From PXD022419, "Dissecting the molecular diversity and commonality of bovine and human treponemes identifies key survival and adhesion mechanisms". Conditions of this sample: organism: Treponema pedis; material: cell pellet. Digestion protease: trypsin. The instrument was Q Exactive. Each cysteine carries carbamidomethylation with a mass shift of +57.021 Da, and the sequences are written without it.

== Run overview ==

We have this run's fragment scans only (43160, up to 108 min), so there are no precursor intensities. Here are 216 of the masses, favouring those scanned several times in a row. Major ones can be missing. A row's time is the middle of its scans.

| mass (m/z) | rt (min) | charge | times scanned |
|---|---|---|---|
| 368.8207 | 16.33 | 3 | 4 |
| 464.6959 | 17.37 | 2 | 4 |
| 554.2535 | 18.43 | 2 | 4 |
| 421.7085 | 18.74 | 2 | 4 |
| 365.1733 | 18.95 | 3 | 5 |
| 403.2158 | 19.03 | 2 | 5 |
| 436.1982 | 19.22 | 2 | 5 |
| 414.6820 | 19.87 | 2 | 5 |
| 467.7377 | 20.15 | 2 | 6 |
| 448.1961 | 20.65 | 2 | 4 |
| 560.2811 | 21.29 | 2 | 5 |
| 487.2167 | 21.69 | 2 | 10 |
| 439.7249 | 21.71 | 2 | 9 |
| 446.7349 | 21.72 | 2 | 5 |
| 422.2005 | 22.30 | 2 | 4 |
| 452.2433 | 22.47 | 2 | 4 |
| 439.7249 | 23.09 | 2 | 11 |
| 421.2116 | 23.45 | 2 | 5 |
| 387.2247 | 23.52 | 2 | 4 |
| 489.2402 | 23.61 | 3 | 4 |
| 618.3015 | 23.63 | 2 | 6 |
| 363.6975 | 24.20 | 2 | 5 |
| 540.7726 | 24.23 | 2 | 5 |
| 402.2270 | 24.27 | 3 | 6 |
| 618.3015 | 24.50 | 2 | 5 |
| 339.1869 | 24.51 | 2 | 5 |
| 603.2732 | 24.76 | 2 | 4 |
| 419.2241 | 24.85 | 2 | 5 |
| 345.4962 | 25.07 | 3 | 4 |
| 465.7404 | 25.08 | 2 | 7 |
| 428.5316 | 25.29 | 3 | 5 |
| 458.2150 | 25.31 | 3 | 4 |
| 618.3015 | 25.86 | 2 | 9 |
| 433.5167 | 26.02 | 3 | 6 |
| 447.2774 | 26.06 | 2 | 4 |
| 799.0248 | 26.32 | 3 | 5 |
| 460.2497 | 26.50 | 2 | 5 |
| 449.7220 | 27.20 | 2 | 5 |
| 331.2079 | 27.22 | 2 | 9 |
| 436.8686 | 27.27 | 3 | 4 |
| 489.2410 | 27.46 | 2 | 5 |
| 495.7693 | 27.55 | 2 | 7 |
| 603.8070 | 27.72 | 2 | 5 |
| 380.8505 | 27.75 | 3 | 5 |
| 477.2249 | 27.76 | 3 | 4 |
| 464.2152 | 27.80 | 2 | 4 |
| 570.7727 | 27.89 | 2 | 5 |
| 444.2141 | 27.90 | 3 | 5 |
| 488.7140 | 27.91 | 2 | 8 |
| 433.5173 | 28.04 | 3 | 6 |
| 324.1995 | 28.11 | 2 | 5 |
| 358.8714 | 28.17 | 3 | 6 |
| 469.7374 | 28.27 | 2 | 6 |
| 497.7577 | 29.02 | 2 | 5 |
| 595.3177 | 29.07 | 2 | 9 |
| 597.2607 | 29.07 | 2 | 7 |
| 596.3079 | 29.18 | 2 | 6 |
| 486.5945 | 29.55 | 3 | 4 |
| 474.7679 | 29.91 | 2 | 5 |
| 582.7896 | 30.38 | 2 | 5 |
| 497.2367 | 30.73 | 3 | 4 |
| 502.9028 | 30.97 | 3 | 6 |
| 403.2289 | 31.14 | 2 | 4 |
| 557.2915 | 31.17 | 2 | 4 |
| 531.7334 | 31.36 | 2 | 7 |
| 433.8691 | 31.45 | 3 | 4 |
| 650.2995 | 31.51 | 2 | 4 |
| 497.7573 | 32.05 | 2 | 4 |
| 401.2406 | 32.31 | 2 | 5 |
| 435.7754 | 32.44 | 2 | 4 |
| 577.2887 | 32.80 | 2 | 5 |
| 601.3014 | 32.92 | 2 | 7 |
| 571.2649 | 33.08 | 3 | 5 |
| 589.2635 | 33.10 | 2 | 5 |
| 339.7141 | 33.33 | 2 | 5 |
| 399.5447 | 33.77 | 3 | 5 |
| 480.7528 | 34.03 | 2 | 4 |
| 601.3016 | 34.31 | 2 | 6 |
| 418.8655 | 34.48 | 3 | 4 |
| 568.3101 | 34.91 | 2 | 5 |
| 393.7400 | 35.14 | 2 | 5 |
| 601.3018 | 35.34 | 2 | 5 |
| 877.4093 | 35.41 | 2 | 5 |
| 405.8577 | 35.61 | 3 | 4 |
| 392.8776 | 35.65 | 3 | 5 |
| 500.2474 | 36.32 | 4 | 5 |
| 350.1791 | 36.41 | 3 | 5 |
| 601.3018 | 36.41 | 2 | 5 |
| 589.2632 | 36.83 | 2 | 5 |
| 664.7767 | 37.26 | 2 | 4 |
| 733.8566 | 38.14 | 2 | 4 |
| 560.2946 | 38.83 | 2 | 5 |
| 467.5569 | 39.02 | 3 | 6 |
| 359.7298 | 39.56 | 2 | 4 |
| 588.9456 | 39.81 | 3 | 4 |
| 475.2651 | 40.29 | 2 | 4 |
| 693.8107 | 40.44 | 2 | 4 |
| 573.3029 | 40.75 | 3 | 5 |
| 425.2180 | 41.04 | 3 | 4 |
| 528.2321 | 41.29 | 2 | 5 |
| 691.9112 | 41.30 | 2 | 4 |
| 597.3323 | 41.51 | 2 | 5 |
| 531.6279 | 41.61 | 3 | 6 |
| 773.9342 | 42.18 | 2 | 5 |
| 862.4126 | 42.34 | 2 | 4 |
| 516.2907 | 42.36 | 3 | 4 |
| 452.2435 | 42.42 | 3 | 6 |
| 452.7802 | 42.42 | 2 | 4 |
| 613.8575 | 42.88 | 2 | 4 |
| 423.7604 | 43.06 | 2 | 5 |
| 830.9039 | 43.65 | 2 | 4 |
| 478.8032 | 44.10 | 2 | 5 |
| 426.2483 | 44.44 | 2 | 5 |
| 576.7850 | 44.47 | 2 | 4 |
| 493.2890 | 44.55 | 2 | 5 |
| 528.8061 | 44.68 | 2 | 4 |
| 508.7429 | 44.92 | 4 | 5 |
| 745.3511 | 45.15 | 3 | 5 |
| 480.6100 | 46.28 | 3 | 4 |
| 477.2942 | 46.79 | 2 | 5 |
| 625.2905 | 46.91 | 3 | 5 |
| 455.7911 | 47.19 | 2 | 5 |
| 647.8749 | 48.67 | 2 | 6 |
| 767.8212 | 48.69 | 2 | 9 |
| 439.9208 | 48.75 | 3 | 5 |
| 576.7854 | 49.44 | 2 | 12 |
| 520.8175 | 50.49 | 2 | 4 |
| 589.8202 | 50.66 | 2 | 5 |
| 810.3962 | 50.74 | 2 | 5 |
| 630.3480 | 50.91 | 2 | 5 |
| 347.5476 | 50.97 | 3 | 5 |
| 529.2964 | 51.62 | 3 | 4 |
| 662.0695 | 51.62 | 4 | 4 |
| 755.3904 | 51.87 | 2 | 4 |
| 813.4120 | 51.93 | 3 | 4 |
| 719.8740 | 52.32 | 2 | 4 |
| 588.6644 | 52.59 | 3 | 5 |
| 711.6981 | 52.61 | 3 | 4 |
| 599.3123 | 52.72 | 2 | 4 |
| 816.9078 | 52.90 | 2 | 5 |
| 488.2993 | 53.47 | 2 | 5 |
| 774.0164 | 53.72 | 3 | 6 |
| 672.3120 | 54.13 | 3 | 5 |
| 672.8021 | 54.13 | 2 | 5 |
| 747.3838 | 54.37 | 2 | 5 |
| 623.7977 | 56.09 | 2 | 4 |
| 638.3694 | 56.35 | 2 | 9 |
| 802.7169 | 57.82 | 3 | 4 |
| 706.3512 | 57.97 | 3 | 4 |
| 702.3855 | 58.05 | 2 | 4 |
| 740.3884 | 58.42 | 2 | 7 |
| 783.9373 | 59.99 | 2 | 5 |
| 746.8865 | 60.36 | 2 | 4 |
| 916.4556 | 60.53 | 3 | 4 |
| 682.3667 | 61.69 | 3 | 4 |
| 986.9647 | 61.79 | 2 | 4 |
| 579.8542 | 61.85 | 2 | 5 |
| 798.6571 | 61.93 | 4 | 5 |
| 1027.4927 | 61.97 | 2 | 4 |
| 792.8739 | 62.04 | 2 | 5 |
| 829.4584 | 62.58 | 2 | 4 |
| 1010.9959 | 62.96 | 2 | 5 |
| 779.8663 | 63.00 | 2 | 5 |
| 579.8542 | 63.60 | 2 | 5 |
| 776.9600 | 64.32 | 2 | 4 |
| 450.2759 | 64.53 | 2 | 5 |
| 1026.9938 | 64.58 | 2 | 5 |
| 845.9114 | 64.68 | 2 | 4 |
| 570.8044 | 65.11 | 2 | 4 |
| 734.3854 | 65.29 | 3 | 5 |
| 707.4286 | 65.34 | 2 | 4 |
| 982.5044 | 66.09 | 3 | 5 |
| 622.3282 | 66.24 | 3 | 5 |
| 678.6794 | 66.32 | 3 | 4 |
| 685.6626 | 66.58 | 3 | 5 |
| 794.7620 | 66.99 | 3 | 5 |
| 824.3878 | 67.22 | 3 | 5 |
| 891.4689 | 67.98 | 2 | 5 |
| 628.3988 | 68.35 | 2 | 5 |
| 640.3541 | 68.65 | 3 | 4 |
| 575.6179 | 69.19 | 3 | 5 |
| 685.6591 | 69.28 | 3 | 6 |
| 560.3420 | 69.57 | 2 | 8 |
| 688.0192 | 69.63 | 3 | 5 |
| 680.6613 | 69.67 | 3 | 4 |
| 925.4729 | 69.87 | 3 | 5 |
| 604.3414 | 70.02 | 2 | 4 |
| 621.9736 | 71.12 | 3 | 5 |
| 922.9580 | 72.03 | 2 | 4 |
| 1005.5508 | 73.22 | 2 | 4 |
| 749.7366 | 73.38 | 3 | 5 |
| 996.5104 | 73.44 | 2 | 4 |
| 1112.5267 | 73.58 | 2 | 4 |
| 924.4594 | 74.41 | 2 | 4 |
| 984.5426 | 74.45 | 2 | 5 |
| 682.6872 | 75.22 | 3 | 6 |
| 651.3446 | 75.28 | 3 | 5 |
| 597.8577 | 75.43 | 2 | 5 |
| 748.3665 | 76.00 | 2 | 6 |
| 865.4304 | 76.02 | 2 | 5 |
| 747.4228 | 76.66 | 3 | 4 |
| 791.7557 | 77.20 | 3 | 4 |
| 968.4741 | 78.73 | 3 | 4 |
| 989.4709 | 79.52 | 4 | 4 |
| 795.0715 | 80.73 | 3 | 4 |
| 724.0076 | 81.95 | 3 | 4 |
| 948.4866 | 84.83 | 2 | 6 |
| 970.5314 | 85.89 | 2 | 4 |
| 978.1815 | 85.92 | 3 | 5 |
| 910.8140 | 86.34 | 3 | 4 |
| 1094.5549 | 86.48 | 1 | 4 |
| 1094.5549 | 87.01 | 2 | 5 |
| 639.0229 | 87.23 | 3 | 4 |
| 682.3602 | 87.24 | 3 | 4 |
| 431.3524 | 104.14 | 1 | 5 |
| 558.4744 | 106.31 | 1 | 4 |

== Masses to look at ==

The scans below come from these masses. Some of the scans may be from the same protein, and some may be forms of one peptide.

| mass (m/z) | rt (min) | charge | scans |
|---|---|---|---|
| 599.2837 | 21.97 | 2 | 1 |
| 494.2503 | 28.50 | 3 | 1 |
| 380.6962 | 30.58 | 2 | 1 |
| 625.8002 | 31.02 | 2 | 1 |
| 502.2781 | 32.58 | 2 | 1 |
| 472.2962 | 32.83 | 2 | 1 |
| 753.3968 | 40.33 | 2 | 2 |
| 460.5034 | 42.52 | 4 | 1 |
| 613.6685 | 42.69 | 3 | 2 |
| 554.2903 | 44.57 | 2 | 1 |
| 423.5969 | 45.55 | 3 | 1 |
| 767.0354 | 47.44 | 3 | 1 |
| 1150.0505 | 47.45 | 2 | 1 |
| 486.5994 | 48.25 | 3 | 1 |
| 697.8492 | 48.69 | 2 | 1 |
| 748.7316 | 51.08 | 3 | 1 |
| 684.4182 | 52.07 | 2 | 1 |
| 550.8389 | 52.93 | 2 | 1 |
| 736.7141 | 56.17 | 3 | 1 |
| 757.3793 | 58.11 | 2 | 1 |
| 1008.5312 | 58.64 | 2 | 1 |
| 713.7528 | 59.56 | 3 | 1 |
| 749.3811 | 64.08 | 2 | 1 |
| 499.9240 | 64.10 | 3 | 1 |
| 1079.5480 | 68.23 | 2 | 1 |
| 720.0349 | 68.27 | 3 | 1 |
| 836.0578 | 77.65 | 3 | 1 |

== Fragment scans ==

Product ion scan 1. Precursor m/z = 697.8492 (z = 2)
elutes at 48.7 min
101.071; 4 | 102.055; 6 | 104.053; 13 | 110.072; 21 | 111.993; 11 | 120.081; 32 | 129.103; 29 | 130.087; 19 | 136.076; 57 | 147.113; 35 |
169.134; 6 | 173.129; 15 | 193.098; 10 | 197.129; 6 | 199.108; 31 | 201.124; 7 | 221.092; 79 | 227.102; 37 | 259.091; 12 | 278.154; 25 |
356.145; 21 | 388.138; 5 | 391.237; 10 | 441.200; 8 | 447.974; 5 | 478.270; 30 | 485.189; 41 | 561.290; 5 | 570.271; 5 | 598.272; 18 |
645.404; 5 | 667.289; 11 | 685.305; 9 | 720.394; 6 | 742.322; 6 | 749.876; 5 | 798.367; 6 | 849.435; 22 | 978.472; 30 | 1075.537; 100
Peak labels: 147.113 -> y1 +K | 278.154 -> y2 +M | 391.237 -> y3 +L | 478.270 -> y4 +S | 720.394 -> y6 +EI | 849.435 -> y7 +E | 978.472 -> y8 +E | 1075.537 -> y9 +P | 221.092 -> b2 +YG | 129.103 -> y1-18 | 130.087 -> y1-17 | 193.098 -> a2 | 169.134 -> internal VP-28 | 173.129 -> internal IS-28 | 197.129 -> internal VP | 199.108 -> internal PE-28 | 201.124 -> internal IS | 227.102 -> internal PE | 259.091 -> internal EE | 356.145 -> internal PEE | 388.138 -> internal EEE | 485.189 -> internal PEEE | 598.272 -> internal PEEEI | 685.305 -> internal PEEEIS | 102.055 -> immonium E | 104.053 -> immonium M | 136.076 -> immonium Y
Potential peptides: {"YGVPEEEISLMK": "99%"}
From: Transcription termination factor Rho (rho, S6A8L5, Treponema pedis)

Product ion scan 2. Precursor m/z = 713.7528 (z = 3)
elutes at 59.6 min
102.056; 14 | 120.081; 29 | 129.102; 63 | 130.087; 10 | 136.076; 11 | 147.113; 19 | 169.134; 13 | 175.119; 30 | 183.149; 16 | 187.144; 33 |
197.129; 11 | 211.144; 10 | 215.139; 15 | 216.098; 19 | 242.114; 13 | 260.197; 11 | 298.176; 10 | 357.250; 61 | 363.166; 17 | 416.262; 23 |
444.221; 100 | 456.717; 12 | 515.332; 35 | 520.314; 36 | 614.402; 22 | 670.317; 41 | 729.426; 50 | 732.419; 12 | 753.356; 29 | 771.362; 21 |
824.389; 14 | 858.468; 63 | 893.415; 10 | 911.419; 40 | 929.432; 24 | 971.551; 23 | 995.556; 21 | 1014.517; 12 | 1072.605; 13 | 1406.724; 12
Peak labels: 175.119 -> y1 +R | 416.262 -> y4 +AVA | 515.332 -> y5 +V | 614.402 -> y6 +V | 729.426 -> y7 +D | 858.468 -> y8 +E | 971.551 -> y9 +I | 1072.605 -> y10 +T | 211.144 -> b4-17^2 | 298.176 -> internal PVT | 102.056 -> immonium E
Potential peptides: {"IKPVTITGSGLTIEDVVAVAR": "90%"}
From: Histidine ammonia-lyase (hutH, S6A4L1, Treponema pedis)
Looks chimeric with: RTADPETASLVTNFIYPLK [z=3] - 147.113 -> y1 | 260.197 -> y2 | 357.250 -> y3 | 444.221 -> b4 | 520.314 -> y4 | 670.317 -> b6 | 771.362 -> b7 | 929.432 -> b9 | 995.556 -> y8

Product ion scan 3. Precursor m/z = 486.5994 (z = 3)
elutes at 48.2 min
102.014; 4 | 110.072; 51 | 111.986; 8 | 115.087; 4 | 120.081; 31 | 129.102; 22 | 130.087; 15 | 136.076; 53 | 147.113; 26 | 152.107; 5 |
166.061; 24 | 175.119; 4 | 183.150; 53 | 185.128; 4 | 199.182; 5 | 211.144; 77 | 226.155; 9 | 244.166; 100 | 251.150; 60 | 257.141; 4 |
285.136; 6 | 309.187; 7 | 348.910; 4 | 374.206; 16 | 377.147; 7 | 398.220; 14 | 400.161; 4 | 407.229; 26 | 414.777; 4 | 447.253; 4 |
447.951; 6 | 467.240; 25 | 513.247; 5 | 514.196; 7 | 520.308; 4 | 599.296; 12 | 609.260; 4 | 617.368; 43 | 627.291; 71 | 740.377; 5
Peak labels: 147.113 -> y1 +K | 244.166 -> y2 +P | 407.229 -> y3 +Y | 520.308 -> y4 +L | 617.368 -> y5 +P | 309.187 -> y5^2 | 251.150 -> b2 +IH | 398.220 -> b3 +F | 513.247 -> b4 +D | 627.291 -> b5 +N | 740.377 -> b6 +L | 129.102 -> y1-18 | 130.087 -> y1-17 | 226.155 -> y2-18 | 599.296 -> b10-17^2 | 183.150 -> internal PL-28 | 211.144 -> internal PL | 257.141 -> internal HF-28 | 285.136 -> internal HF | 374.206 -> internal PLY | 377.147 -> internal FDN | 400.161 -> internal HFD | 110.072 -> immonium H | 120.081 -> immonium F | 136.076 -> immonium Y
Potential peptides: {"IHFDNLTPLYPK": "99%"}
From: Transcription termination factor Rho (rho, S6A8L5, Treponema pedis)

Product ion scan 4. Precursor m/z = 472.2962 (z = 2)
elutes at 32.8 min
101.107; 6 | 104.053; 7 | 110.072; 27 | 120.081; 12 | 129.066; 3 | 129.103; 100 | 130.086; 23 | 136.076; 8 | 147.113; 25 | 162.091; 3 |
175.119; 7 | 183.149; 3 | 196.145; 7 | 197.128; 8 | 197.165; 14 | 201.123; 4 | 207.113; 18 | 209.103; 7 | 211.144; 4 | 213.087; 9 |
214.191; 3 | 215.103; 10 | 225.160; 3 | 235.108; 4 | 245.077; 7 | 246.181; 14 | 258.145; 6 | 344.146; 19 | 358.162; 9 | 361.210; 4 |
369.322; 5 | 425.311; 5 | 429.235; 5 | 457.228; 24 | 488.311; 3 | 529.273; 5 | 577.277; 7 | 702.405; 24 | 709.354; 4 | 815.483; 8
Peak labels: 147.113 -> y1 +K | 246.181 -> y2 +V | 488.311 -> y4 +EI | 702.405 -> y6 +VD | 815.483 -> y7 +I | 129.103 -> y1-18 | 130.086 -> y1-17 | 225.160 -> b2-17 | 101.107 -> a1 | 214.191 -> a2 | 344.146 -> internal VDE | 358.162 -> internal DEI | 457.228 -> internal IVDE
Potential peptides: {"KIVDEIVK": "99%"}
From: Histidine ammonia-lyase (hutH, S6A4L1, Treponema pedis)

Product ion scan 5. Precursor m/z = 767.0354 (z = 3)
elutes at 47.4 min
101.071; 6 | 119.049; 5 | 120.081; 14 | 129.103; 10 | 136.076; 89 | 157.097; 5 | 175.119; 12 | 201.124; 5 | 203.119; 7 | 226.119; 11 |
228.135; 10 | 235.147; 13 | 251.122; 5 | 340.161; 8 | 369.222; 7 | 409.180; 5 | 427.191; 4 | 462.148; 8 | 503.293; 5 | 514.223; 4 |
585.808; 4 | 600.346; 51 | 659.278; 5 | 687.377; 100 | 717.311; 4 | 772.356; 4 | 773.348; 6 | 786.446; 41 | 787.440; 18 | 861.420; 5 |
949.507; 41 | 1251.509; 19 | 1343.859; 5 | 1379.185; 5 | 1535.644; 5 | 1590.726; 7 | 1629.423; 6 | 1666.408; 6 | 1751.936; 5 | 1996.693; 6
Peak labels: 175.119 -> y1 +R | 503.293 -> y4 +SQI | 600.346 -> y5 +P | 687.377 -> y6 +S | 786.446 -> y7 +V | 949.507 -> y8 +Y | 427.191 -> b4 | 514.223 -> b5 +S | 1251.509 -> b12 | 409.180 -> b4-18 | 659.278 -> b6-18 | 772.356 -> b7-18 | 773.348 -> b7-17 | 157.097 -> a2 | 201.124 -> internal LS | 226.119 -> internal PQ | 340.161 -> internal PQN | 101.071 -> immonium Q | 136.076 -> immonium Y
Potential peptides: {"SPQNSYLSGSDDVYVSPSQIR": "90%"}
From: Transcription termination factor Rho (rho, S6A8L5, Treponema pedis)

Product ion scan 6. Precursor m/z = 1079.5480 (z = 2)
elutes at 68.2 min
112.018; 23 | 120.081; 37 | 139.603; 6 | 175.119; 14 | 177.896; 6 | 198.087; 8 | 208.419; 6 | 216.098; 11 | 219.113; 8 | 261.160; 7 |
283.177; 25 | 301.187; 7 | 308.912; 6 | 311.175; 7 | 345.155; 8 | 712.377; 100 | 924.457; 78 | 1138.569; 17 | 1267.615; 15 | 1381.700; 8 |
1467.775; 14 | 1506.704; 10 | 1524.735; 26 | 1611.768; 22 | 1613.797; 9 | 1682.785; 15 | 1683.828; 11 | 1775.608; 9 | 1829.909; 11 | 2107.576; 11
Peak labels: 175.119 -> y1 +R | 712.377 -> y6 | 924.457 -> y8 +PD | 1267.615 -> y11 +ETL | 1829.909 -> y17 | 216.098 -> b3 +GGT | 198.087 -> b3-18 | 311.175 -> b4-18 | 219.113 -> internal FA | 261.160 -> internal IF | 120.081 -> immonium F
Potential peptides: {"GGTIFASGSLETLPDGYGFLR": "90%"}
From: Transcription termination factor Rho (rho, S6A8L5, Treponema pedis)

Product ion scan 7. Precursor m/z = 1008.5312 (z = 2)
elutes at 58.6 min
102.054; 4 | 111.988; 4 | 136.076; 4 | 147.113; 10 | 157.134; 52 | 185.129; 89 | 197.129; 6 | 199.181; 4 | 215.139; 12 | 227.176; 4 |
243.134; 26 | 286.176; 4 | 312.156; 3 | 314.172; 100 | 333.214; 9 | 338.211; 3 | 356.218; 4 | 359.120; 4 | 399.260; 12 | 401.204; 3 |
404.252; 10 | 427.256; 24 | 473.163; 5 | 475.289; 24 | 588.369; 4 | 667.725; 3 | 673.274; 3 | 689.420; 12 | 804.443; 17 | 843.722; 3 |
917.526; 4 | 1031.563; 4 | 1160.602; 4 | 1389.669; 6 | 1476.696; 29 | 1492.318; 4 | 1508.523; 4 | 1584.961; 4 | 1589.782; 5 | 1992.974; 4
Peak labels: 147.113 -> y1 +K | 333.214 -> y3 +SV | 404.252 -> y4 +A | 475.289 -> y5 +A | 588.369 -> y6 +I | 689.420 -> y7 +T | 804.443 -> y8 +D | 917.526 -> y9 +I | 1031.563 -> y10 +N | 1160.602 -> y11 +E | 1389.669 -> y13 +ND | 1476.696 -> y14 +S | 1589.782 -> y15 +I | 185.129 -> b2 +AL | 314.172 -> b3 +E | 427.256 -> b4 +I | 157.134 -> a2 | 286.176 -> a3 | 399.260 -> a4 | 197.129 -> internal TI-18 | 199.181 -> internal II-28 | 215.139 -> internal TI | 227.176 -> internal II | 243.134 -> internal LE | 356.218 -> internal LEI | 359.120 -> internal NDE | 401.204 -> internal DTIA | 473.163 -> internal NDEN | 102.054 -> immonium E
Potential peptides: {"ALEIISNDENIDTIAASVK": "99%"}
From: Histidine ammonia-lyase (hutH, S6A4L1, Treponema pedis)

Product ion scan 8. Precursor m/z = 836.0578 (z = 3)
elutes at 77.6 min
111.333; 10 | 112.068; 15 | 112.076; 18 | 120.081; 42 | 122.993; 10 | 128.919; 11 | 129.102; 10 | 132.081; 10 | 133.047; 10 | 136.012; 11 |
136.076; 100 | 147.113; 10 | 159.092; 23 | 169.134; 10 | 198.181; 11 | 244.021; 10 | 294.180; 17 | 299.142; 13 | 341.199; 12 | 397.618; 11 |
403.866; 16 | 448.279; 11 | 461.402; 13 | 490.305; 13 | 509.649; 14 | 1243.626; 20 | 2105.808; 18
Peak labels: none
Potential peptides: no peptide assigned

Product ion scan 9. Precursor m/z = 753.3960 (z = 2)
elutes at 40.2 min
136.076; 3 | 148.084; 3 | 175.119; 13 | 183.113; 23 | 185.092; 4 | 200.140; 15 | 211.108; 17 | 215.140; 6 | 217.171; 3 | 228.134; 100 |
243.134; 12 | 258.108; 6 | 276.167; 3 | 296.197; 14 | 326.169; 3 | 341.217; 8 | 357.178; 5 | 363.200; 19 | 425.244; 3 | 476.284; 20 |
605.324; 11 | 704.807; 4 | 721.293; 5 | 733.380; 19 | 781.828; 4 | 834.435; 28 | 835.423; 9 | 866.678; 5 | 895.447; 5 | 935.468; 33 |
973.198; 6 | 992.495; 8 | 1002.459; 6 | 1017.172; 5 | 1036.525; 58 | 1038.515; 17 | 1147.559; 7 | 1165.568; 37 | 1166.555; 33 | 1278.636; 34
Peak labels: 175.119 -> y1 +R | 276.167 -> y2 +T | 363.200 -> y3 +S | 476.284 -> y4 +I | 605.324 -> y5 +E | 733.380 -> y6 +Q | 834.435 -> y7 +T | 935.468 -> y8 +T | 1036.525 -> y9 +T | 1165.568 -> y10 +E | 1278.636 -> y11 +L | 228.134 -> b2 +LN | 341.217 -> b3 +L | 1147.559 -> y10-18 | 211.108 -> b2-17 | 200.140 -> a2 | 215.140 -> internal LE-28 | 243.134 -> internal LE | 258.108 -> internal QE | 357.178 -> internal NLE
Potential peptides: {"LNLETTTQEISTR": "99%"}
From: Transcription termination factor Rho (rho, S6A8L5, Treponema pedis)

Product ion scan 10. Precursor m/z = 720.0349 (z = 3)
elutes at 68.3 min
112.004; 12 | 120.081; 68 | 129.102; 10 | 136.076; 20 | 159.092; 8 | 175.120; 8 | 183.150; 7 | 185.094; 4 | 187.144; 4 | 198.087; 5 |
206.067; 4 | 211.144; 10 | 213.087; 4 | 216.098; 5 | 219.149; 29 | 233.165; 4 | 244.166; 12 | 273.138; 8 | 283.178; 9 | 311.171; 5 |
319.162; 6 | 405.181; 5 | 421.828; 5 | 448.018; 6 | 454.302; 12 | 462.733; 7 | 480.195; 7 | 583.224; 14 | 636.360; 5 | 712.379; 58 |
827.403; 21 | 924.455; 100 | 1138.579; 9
Same neutral mass as scan 6, in a different charge state and at about the same time. Recurring here: that scan's b3, y1, y6 and y8.
Peak labels: 175.120 -> y1 +R | 712.379 -> y6 | 827.403 -> y7 +D | 924.455 -> y8 +P | 462.733 -> y8^2 | 216.098 -> b3 +GGT | 198.087 -> b3-18 | 311.171 -> b4-18 | 183.150 -> internal LP-28 | 185.094 -> internal PD-28 | 211.144 -> internal LP | 213.087 -> internal PD | 120.081 -> immonium F | 136.076 -> immonium Y
Potential peptides: {"GGTIFASGSLETLPDGYGFLR": "90%"}
From: Transcription termination factor Rho (rho, S6A8L5, Treponema pedis)

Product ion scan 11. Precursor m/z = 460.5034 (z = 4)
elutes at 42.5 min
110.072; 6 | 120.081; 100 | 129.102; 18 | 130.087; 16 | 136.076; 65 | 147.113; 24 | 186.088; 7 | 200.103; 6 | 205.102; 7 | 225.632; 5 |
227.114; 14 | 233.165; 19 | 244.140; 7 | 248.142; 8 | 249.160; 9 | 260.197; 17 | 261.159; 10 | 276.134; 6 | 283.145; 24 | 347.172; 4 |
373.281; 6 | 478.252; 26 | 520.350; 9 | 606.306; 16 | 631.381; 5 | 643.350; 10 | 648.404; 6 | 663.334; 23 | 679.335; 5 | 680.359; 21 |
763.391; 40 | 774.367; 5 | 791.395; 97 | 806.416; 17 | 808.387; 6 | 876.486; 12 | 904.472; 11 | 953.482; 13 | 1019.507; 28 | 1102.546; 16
Peak labels: 147.113 -> y1 +K | 260.197 -> y2 +L | 373.281 -> y3 +I | 520.350 -> y4 +F | 648.404 -> y5 +Q | 876.486 -> y15^2 | 244.140 -> b2 +SR | 478.252 -> b4 +PH | 606.306 -> b5 +Q | 663.334 -> b6 +G | 791.395 -> b7 +Q | 904.472 -> b8 +I | 1019.507 -> b9 +D | 129.102 -> y1-18 | 130.087 -> y1-17 | 631.381 -> y5-17 | 227.114 -> b2-17 | 774.367 -> b7-17 | 1102.546 -> b10-18 | 763.391 -> a7 | 186.088 -> internal QG | 200.103 -> internal AQ | 233.165 -> internal FI-28 | 261.159 -> internal FI | 276.134 -> internal QF | 347.172 -> internal AQF | 110.072 -> immonium H | 120.081 -> immonium F
Potential peptides: {"SRPHQGQIDTAQFILK": "99%"}
From: Histidine ammonia-lyase (hutH, S6A4L1, Treponema pedis)

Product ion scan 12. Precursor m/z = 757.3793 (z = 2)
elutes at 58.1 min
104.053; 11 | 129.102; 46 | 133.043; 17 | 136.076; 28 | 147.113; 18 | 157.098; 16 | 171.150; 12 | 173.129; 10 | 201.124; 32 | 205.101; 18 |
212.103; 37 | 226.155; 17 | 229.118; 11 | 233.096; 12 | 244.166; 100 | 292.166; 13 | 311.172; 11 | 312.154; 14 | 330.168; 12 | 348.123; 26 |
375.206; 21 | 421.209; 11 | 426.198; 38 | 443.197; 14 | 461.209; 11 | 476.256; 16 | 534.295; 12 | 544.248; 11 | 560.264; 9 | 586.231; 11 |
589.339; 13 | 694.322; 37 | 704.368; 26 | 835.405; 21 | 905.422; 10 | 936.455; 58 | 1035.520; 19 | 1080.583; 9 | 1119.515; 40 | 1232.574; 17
Peak labels: 1080.583 -> y10 | 104.053 -> immonium M
Potential peptides: {"TANM[+15.9949]GAALVFEAFR": "60%", "KWYPESFANMIK": "10%"}
From: Histidine ammonia-lyase (hutH, S6A4L1, Treponema pedis), if the peptide is right
Looks chimeric with: YKELCPNVDLVTMDITMPK [z=3] - 147.113 -> y1 | 244.166 -> y2 | 292.166 -> b2 | 375.206 -> y3 | 421.209 -> b3 | 476.256 -> y4 | 534.295 -> b4 | 589.339 -> y5 | 694.322 -> b5 | 704.368 -> y6 | 835.405 -> y7 | 905.422 -> b7 | 936.455 -> y8 | 1035.520 -> y9 | 1119.515 -> b9

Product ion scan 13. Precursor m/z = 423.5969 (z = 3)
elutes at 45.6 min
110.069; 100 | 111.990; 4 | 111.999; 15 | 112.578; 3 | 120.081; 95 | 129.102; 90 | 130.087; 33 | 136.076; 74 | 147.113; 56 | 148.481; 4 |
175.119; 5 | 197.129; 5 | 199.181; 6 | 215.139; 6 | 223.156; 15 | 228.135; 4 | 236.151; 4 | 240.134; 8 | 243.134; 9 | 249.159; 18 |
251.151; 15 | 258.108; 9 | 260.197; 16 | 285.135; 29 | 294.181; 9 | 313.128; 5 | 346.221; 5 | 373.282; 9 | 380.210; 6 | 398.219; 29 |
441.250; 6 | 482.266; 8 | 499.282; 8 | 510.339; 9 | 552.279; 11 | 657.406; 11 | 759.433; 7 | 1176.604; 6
Peak labels: 147.113 -> y1 +K | 260.197 -> y2 +L | 373.282 -> y3 +I | 510.339 -> y4 +H | 657.406 -> y5 +F | 499.282 -> b4 | 759.433 -> b6 +IF | 129.102 -> y1-18 | 130.087 -> y1-17 | 240.134 -> b2-17 | 120.081 -> b2-18^2 | 482.266 -> b4-17 | 215.139 -> internal EI-28 | 223.156 -> internal HI-28 | 243.134 -> internal EI | 251.151 -> internal HI | 258.108 -> internal QE | 285.135 -> internal FH | 398.219 -> internal IFH | 110.069 -> immonium H
Potential peptides: {"KQEIIFHILK": "99%"}
From: Transcription termination factor Rho (rho, S6A8L5, Treponema pedis)

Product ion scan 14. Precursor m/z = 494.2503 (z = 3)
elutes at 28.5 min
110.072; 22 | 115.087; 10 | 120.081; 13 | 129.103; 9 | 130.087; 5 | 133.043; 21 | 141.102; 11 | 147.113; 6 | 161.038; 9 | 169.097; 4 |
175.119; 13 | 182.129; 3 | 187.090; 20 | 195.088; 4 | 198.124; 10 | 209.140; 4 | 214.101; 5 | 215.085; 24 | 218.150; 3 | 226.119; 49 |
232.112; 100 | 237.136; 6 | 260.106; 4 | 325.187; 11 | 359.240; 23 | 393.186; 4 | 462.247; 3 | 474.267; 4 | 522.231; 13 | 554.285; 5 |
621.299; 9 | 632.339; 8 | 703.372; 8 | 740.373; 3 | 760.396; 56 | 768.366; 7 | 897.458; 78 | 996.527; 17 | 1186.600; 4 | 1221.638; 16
Peak labels: 175.119 -> y1 +R | 359.240 -> y3 +AI | 474.267 -> y4 +D | 632.339 -> y6 +SA | 703.372 -> y7 +A | 760.396 -> y8 +G | 897.458 -> y9 +H | 996.527 -> y10 +V | 1221.638 -> y12 +PQ | 260.106 -> b2 +CV | 554.285 -> y11-17^2 | 133.043 -> a1 | 232.112 -> a2 | 195.088 -> internal HG | 198.124 -> internal PQ-28 | 209.140 -> internal VH-28 | 226.119 -> internal PQ | 237.136 -> internal VH | 325.187 -> internal VPQ | 462.247 -> internal PQVH | 110.072 -> immonium H
Potential peptides: {"CVPQVHGASADAIR": "99%"}
From: Histidine ammonia-lyase (hutH, S6A4L1, Treponema pedis)

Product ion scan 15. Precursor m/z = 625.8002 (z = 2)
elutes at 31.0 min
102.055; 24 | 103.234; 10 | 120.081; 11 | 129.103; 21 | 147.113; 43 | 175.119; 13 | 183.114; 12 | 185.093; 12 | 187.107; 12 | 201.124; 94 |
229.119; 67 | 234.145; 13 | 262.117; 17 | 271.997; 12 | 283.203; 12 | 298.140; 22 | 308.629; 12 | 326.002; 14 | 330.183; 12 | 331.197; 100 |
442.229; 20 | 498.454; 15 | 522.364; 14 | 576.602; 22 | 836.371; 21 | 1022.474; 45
Peak labels: 147.113 -> y1 +K | 234.145 -> y2 +S | 331.197 -> y3 +P | 836.371 -> y7 | 1022.474 -> y9 +SV | 229.119 -> b2 +VE | 129.103 -> y1-18 | 442.229 -> y4-18 | 298.140 -> b3-18 | 201.124 -> a2 | 185.093 -> internal PS | 187.107 -> internal SV | 262.117 -> internal NF | 102.055 -> immonium E | 120.081 -> immonium F
Potential peptides: {"VESVNFDEPSK": "99%"}
From: Transcription termination factor Rho (rho, S6A8L5, Treponema pedis)

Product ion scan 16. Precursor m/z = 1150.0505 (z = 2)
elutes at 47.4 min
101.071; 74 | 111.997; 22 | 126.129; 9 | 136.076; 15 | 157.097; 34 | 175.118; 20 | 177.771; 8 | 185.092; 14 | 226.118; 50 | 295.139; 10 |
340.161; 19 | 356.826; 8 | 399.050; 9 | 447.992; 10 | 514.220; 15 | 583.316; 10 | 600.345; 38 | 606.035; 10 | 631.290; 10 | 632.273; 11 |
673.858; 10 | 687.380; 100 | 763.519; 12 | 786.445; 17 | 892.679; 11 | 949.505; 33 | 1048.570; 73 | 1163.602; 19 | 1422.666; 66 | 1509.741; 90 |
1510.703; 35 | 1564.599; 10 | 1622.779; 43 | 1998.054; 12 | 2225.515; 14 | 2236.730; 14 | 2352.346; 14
The same neutral mass as scan 5, in a different charge state and at about the same time. The peaks in common include scan 5's b5, y1, y5, y6, y7 and y8.
Peak labels: 175.118 -> y1 +R | 600.345 -> y5 | 687.380 -> y6 +S | 786.445 -> y7 +V | 949.505 -> y8 +Y | 1048.570 -> y9 +V | 1163.602 -> y10 +D | 1422.666 -> y13 +GSD | 1509.741 -> y14 +S | 1622.779 -> y15 +L | 185.092 -> b2 +SP | 514.220 -> b5 +QNS | 583.316 -> y5-17 | 295.139 -> b3-18 | 157.097 -> a2 | 226.118 -> internal PQ | 340.161 -> internal PQN | 101.071 -> immonium Q | 136.076 -> immonium Y
Potential peptides: {"SPQNSYLSGSDDVYVSPSQIR": "99%"}
From: Transcription termination factor Rho (rho, S6A8L5, Treponema pedis)

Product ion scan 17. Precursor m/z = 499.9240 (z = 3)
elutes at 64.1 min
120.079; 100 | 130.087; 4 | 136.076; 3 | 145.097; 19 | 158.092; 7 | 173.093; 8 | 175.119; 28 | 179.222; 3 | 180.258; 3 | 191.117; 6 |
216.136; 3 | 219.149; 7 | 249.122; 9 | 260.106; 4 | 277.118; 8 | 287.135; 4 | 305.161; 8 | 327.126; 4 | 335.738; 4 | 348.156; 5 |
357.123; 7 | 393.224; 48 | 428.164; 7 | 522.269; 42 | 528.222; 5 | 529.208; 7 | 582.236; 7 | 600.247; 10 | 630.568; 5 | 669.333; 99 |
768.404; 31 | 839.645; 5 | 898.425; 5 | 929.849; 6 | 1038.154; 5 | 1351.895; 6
Peak labels: 175.119 -> y1 +R | 393.224 -> y3 +AF | 522.269 -> y4 +E | 669.333 -> y5 +F | 768.404 -> y6 +V | 173.093 -> b2 +TA | 287.135 -> b3 +N | 158.092 -> y1-17 | 305.161 -> y2-17 | 528.222 -> b6-18 | 529.208 -> b6-17 | 600.247 -> b7-17 | 145.097 -> a2 | 249.122 -> internal FE-28 | 260.106 -> internal MGA | 277.118 -> internal FE | 348.156 -> internal FEA | 120.079 -> immonium F
Potential peptides: {"TANMGAALVFEAFR": "99%"}
From: Histidine ammonia-lyase (hutH, S6A4L1, Treponema pedis)

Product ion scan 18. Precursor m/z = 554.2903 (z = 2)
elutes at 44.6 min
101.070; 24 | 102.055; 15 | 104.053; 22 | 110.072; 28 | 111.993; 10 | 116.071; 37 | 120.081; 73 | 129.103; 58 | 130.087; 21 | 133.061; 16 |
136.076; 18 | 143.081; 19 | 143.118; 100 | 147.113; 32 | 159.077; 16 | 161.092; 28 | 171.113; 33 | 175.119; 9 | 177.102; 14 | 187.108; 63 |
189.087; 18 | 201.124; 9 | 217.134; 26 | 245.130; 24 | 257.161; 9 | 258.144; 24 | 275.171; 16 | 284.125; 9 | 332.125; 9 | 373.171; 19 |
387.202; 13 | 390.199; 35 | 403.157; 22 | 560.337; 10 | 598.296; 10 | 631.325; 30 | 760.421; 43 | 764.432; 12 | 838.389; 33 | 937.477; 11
Peak labels: 147.113 -> y1 +K | 390.199 -> y3 +NE | 838.389 -> y7 | 171.113 -> b2 +GI | 129.103 -> y1-18 | 130.087 -> y1-17 | 258.144 -> y2-18 | 373.171 -> y3-17 | 143.118 -> a2 | 102.055 -> immonium E | 120.081 -> immonium F
Potential peptides: {"GIVDSFVNEK": "90%"}
From: DNA gyrase subunit B (gyrB, A0A0B7GWD5, Treponema phagedenis)

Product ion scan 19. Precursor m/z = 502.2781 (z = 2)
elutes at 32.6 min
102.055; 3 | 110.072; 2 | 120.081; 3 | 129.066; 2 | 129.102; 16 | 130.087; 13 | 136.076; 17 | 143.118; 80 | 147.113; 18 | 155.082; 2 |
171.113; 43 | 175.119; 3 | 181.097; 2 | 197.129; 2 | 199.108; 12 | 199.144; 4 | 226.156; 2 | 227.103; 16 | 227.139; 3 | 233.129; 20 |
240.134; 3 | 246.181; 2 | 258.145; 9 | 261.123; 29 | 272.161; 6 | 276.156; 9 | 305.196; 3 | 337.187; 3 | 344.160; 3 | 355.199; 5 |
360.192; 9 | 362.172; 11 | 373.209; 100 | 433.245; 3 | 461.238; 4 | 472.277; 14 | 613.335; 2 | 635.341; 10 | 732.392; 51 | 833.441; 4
Peak labels: 147.113 -> y1 +K | 276.156 -> y2 +E | 373.209 -> y3 +P | 472.277 -> y4 +V | 635.341 -> y5 +Y | 732.392 -> y6 +P | 833.441 -> y7 +T | 171.113 -> b2 +GI | 272.161 -> b3 +T | 129.102 -> y1-18 | 130.087 -> y1-17 | 258.145 -> y2-18 | 355.199 -> y3-18 | 613.335 -> b6-18 | 143.118 -> a2 | 181.097 -> internal TP-18 | 197.129 -> internal VP | 199.108 -> internal TP | 227.103 -> internal PE | 233.129 -> internal PY-28 | 261.123 -> internal PY | 344.160 -> internal TPY-18 | 360.192 -> internal PYV | 362.172 -> internal TPY | 461.238 -> internal TPYV | 102.055 -> immonium E | 136.076 -> immonium Y
Potential peptides: {"GITPYVPEK": "99%"}
From: Histidine ammonia-lyase (hutH, S6A4L1, Treponema pedis)

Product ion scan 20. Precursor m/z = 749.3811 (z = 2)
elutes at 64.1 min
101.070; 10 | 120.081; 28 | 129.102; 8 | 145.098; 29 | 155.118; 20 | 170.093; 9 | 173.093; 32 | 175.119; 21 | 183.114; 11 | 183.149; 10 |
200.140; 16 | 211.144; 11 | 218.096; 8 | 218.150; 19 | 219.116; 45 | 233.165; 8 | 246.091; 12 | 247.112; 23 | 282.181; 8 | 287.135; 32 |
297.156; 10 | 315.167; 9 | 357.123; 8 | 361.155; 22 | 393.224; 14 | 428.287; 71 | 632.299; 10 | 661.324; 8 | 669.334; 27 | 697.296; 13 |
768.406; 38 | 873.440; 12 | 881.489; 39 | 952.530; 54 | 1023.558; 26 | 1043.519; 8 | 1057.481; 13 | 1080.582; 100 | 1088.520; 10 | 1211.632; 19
Same neutral mass as scan 17, in a different charge state and at about the same time. Shared peaks include scan 17's b2, b3, y1, y3, y5 and y6.
Peak labels: 175.119 -> y1 +R | 393.224 -> y3 +AF | 669.334 -> y5 +FE | 768.406 -> y6 +V | 881.489 -> y7 +L | 952.530 -> y8 +A | 1023.558 -> y9 +A | 1080.582 -> y10 +G | 1211.632 -> y11 +M | 173.093 -> b2 +TA | 287.135 -> b3 +N | 1088.520 -> b11-17 | 145.098 -> a2 | 218.096 -> internal NM-28 | 246.091 -> internal NM | 120.081 -> immonium F
Potential peptides: {"TANMGAALVFEAFR": "99%"}
From: Histidine ammonia-lyase (hutH, S6A4L1, Treponema pedis)

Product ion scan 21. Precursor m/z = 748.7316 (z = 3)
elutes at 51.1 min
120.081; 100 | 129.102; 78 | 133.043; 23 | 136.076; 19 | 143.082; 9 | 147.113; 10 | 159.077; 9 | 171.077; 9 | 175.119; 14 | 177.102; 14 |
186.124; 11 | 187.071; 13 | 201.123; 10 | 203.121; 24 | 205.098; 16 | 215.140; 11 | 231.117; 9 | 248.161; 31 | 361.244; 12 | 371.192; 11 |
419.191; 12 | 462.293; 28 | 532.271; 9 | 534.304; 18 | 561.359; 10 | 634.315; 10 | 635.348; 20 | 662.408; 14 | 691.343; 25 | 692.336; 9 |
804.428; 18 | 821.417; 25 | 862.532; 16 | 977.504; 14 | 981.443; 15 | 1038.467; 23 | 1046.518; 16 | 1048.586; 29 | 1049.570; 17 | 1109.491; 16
Peak labels: 147.113 -> y1 +K | 248.161 -> y2 +T | 361.244 -> y3 +I | 462.293 -> y4 +T | 561.359 -> y5 +V | 662.408 -> y6 +T | 862.532 -> y8 +LS | 1048.586 -> y10 +GE | 634.315 -> b6 | 691.343 -> b7 +G | 804.428 -> b8 +I | 129.102 -> y1-18 | 977.504 -> y19-18^2 | 159.077 -> internal TG | 177.102 -> internal GF-28 | 186.124 -> internal GK | 187.071 -> internal GE | 201.123 -> internal IS | 205.098 -> internal GF | 215.140 -> internal TI | 419.191 -> internal PTYG | 120.081 -> immonium F | 136.076 -> immonium Y
Potential peptides: {"SGKPTYGISTGFGELSTVTITK": "99%"}
From: Histidine ammonia-lyase (hutH, S6A4L1, Treponema pedis)

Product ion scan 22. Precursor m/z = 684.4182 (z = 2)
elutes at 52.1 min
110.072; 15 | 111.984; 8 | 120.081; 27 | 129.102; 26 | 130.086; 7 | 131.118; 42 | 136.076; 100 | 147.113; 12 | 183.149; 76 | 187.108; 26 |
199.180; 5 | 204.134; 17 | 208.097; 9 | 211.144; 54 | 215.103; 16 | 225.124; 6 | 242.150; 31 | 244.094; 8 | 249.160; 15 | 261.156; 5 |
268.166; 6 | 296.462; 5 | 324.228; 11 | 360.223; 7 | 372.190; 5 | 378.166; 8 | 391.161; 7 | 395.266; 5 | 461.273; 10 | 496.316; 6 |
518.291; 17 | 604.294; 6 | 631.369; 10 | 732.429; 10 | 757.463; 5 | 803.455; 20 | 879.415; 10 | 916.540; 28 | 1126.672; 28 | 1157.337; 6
Peak labels: 147.113 -> y1 +K | 204.134 -> y2 +G | 360.223 -> y4 +GV | 461.273 -> y5 +T | 518.291 -> y6 +G | 631.369 -> y7 +L | 732.429 -> y8 +T | 803.455 -> y9 +A | 916.540 -> y10 +I | 1126.672 -> y12 +PI | 242.150 -> b2 +LQ | 129.102 -> y1-18 | 130.086 -> y1-17 | 187.108 -> y2-17 | 225.124 -> b2-17 | 324.228 -> internal PII | 395.266 -> internal PIIA
Potential peptides: {"LQPIIATLGTGVGK": "99%"}
From: a variant or close relative of DNA gyrase subunit B (gyrB, A0A0B7GWD5, Treponema phagedenis)

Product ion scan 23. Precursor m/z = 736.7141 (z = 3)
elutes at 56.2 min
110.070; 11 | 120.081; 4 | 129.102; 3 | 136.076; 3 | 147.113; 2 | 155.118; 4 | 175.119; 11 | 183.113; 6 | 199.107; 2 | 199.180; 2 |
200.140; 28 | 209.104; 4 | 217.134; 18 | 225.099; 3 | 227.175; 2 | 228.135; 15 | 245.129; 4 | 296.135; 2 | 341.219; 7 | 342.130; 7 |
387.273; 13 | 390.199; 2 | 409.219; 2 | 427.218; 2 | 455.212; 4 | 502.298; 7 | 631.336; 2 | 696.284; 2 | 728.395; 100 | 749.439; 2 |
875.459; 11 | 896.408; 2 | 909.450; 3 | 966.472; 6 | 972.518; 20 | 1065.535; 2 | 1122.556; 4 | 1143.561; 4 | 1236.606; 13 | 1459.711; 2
Peak labels: 175.119 -> y1 +R | 387.273 -> y3 +IV | 502.298 -> y4 +D | 631.336 -> y5 +E | 728.395 -> y6 +P | 875.459 -> y7 +F | 972.518 -> y8 +P | 1143.561 -> y10 +GN | 1459.711 -> y13 +CGV | 228.135 -> b2 +NL | 341.219 -> b3 +I | 749.439 -> b7 | 909.450 -> b8 +C | 966.472 -> b9 +G | 1065.535 -> b10 +V | 1122.556 -> b11 +G | 1236.606 -> b12 +N | 200.140 -> a2 | 199.180 -> internal LI-28 | 209.104 -> internal HA | 217.134 -> internal PF-28 | 225.099 -> internal SH | 227.175 -> internal LI | 245.129 -> internal PF | 296.135 -> internal SHA | 342.130 -> internal PED | 409.219 -> internal LSHA | 455.212 -> internal PEDI | 110.070 -> immonium H | 120.081 -> immonium F
Potential peptides: {"NLILSHACGVGNPFPEDIVR": "99%"}
From: Histidine ammonia-lyase (hutH, S6A4L1, Treponema pedis)

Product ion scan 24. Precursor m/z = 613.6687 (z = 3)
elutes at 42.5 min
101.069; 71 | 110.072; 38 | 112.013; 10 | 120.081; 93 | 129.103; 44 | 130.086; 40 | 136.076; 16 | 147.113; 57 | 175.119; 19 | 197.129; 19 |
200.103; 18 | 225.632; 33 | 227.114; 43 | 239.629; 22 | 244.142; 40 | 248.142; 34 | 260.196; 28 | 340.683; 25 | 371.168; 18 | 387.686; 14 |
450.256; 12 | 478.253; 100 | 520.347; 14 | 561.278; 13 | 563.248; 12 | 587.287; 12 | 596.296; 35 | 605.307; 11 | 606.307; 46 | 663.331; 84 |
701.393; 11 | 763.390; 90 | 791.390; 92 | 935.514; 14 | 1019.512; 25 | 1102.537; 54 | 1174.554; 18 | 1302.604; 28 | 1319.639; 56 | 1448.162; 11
The same neutral mass as scan 11, at another charge and at about the same time. Shared peaks include that scan's b4, b5, b6, b7, b9, y1, y2 and y4.
Peak labels: 147.113 -> y1 +K | 260.196 -> y2 +L | 520.347 -> y4 +FI | 935.514 -> y8 | 244.142 -> b2 +SR | 478.253 -> b4 +PH | 239.629 -> b4^2 | 606.307 -> b5 +Q | 663.331 -> b6 +G | 791.390 -> b7 +Q | 1019.512 -> b9 +ID | 596.296 -> b11^2 +TA | 1319.639 -> b12 +Q | 129.103 -> y1-18 | 130.086 -> y1-17 | 227.114 -> b2-17 | 387.686 -> b7-17^2 | 1102.537 -> b10-18 | 1174.554 -> b11-17 | 587.287 -> b11-18^2 | 1302.604 -> b12-17 | 450.256 -> a4 | 763.390 -> a7 | 200.103 -> internal AQ | 101.069 -> immonium Q | 110.072 -> immonium H | 120.081 -> immonium F
Potential peptides: {"SRPHQGQIDTAQFILK": "99%"}
From: Histidine ammonia-lyase (hutH, S6A4L1, Treponema pedis)

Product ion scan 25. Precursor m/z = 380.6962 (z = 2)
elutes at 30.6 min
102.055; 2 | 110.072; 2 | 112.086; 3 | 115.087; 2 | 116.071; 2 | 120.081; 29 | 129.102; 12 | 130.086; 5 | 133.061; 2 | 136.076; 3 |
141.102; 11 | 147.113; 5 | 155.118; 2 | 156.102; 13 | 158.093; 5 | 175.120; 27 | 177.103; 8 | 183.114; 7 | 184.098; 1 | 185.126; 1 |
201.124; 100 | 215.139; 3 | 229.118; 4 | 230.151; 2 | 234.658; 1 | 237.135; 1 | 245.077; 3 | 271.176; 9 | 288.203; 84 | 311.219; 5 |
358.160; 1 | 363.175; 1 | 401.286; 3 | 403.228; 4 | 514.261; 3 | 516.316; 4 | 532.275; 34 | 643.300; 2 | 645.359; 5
Peak labels: 147.113 -> y1 +K | 403.228 -> y4 +ANA | 532.275 -> y5 +E | 645.359 -> y6 +L | 229.118 -> b2 +DL | 358.160 -> b3 +E | 129.102 -> y1-18 | 130.086 -> y1-17 | 514.261 -> y5-18 | 201.124 -> a2 | 102.055 -> immonium E
Potential peptides: {"DLEANAK": "65%"}
From: Uncharacterized protein (FUT82_04485, A0A0B7GW31, Treponema phagedenis), if the peptide is right

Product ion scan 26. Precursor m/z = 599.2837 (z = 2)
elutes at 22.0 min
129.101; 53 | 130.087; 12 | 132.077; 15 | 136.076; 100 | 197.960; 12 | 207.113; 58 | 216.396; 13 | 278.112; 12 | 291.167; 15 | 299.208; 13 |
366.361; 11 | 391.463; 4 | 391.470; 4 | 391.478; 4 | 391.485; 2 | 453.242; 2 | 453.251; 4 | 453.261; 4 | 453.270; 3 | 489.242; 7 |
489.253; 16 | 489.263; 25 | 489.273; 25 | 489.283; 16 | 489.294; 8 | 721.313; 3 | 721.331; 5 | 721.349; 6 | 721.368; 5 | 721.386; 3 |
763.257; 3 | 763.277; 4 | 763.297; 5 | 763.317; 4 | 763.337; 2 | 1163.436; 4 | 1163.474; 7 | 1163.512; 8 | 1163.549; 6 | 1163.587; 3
Peak labels: 291.167 -> y3 +SGK | 489.263 -> y5 +PT | 721.349 -> y7 +TM | 129.101 -> y1-18 | 130.087 -> y1-17 | 207.113 -> a2 | 278.112 -> internal YN | 136.076 -> immonium Y
Potential peptides: {"AYNQTMPTSGK": "30%"}
From: Transcription termination factor Rho (rho, S6A8L5, Treponema pedis), if the peptide is right

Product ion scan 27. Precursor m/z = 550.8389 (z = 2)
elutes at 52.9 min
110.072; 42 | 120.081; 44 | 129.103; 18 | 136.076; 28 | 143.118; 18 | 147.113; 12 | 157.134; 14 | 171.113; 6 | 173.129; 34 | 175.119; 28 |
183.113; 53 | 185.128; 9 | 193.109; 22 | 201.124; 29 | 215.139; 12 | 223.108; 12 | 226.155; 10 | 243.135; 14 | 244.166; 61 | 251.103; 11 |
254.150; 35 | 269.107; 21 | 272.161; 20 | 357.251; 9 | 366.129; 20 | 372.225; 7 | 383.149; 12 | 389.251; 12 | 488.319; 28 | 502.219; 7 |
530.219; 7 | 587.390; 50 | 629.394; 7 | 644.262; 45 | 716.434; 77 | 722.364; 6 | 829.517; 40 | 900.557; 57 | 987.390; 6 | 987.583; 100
Peak labels: 175.119 -> y1 +R | 389.251 -> y3 +LT | 488.319 -> y4 +V | 587.390 -> y5 +V | 716.434 -> y6 +E | 829.517 -> y7 +L | 900.557 -> y8 +A | 987.583 -> y9 +S | 201.124 -> b2 +IS | 272.161 -> b3 +A | 372.225 -> y3-17 | 183.113 -> b2-18 | 254.150 -> b3-18 | 173.129 -> a2 | 244.166 -> a3 | 157.134 -> internal AL-28 | 185.128 -> internal AL | 215.139 -> internal LT | 243.135 -> internal LE
Potential peptides: {"ISALEVVLTR": "99%"}
From: a variant or close relative of DNA gyrase subunit B (gyrB, A0A0B7GWD5, Treponema phagedenis)
Looks chimeric with: HMGGFNIGLSYDLPK [z=3] - 147.113 -> y1 | 269.107 -> b2 | 357.251 -> y3 | 383.149 -> b4 | 530.219 -> b5 | 644.262 -> b6

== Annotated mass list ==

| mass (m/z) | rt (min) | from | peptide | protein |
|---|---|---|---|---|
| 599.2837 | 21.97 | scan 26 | AYNQTMPTSGK (only a guess) | rho, if the peptide is right |
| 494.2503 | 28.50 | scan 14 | CVPQVHGASADAIR | hutH |
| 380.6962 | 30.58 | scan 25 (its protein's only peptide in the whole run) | DLEANAK (uncertain) | Uncharacterized protein (A0A0B7GW31), if the peptide is right (rests on one peptide) |
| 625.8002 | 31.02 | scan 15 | VESVNFDEPSK | rho |
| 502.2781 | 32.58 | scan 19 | GITPYVPEK | hutH |
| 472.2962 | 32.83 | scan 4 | KIVDEIVK | hutH |
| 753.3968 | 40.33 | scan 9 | LNLETTTQEISTR | rho |
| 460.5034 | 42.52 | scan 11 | SRPHQGQIDTAQFILK | hutH |
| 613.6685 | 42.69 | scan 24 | SRPHQGQIDTAQFILK | hutH |
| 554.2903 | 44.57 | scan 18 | GIVDSFVNEK | gyrB |
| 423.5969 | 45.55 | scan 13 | KQEIIFHILK | rho |
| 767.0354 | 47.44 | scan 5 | SPQNSYLSGSDDVYVSPSQIR | rho |
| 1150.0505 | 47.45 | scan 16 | SPQNSYLSGSDDVYVSPSQIR | rho |
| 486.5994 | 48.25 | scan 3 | IHFDNLTPLYPK | rho |
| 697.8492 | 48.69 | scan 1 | YGVPEEEISLMK | rho |
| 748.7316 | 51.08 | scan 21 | SGKPTYGISTGFGELSTVTITK | hutH |
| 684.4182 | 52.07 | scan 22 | LQPIIATLGTGVGK | a variant or close relative of gyrB |
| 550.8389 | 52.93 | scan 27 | ISALEVVLTR | a variant or close relative of gyrB |
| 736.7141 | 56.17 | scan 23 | NLILSHACGVGNPFPEDIVR | hutH |
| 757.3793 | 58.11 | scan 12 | TANM[+15.9949]GAALVFEAFR (uncertain) | hutH, if the peptide is right |
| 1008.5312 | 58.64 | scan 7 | ALEIISNDENIDTIAASVK | hutH |
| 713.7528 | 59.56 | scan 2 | IKPVTITGSGLTIEDVVAVAR | hutH |
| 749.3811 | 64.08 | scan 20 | TANMGAALVFEAFR | hutH |
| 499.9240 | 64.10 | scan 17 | TANMGAALVFEAFR | hutH |
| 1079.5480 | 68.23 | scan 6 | GGTIFASGSLETLPDGYGFLR | rho |
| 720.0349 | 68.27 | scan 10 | GGTIFASGSLETLPDGYGFLR | rho |
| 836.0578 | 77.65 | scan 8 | unknown | - |

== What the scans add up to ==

- Scans 1, 3, 5, 6, 9, 10, 13, 15 and 16: 7 peptides of Transcription termination factor Rho (rho, S6A8L5, Treponema pedis). These scans cover residues 127-148, 154-195, 224-234, 239-250 and 253-265 of its 529 residues. Scan 26 may belong here too.
- Scans 2, 4, 7, 11, 14, 17, 19, 20, 21, 23 and 24: 9 peptides of Histidine ammonia-lyase (hutH, S6A4L1, Treponema pedis). These scans cover residues 3-23, 43-72, 81-100, 132-140, 220-233, 246-261, 284-297 and 489-507 of its 507 residues. Scan 12 may belong here too.
- Scans 18, 22 and 27: 3 peptides of DNA gyrase subunit B (gyrB, A0A0B7GWD5, Treponema phagedenis) or of its close relatives.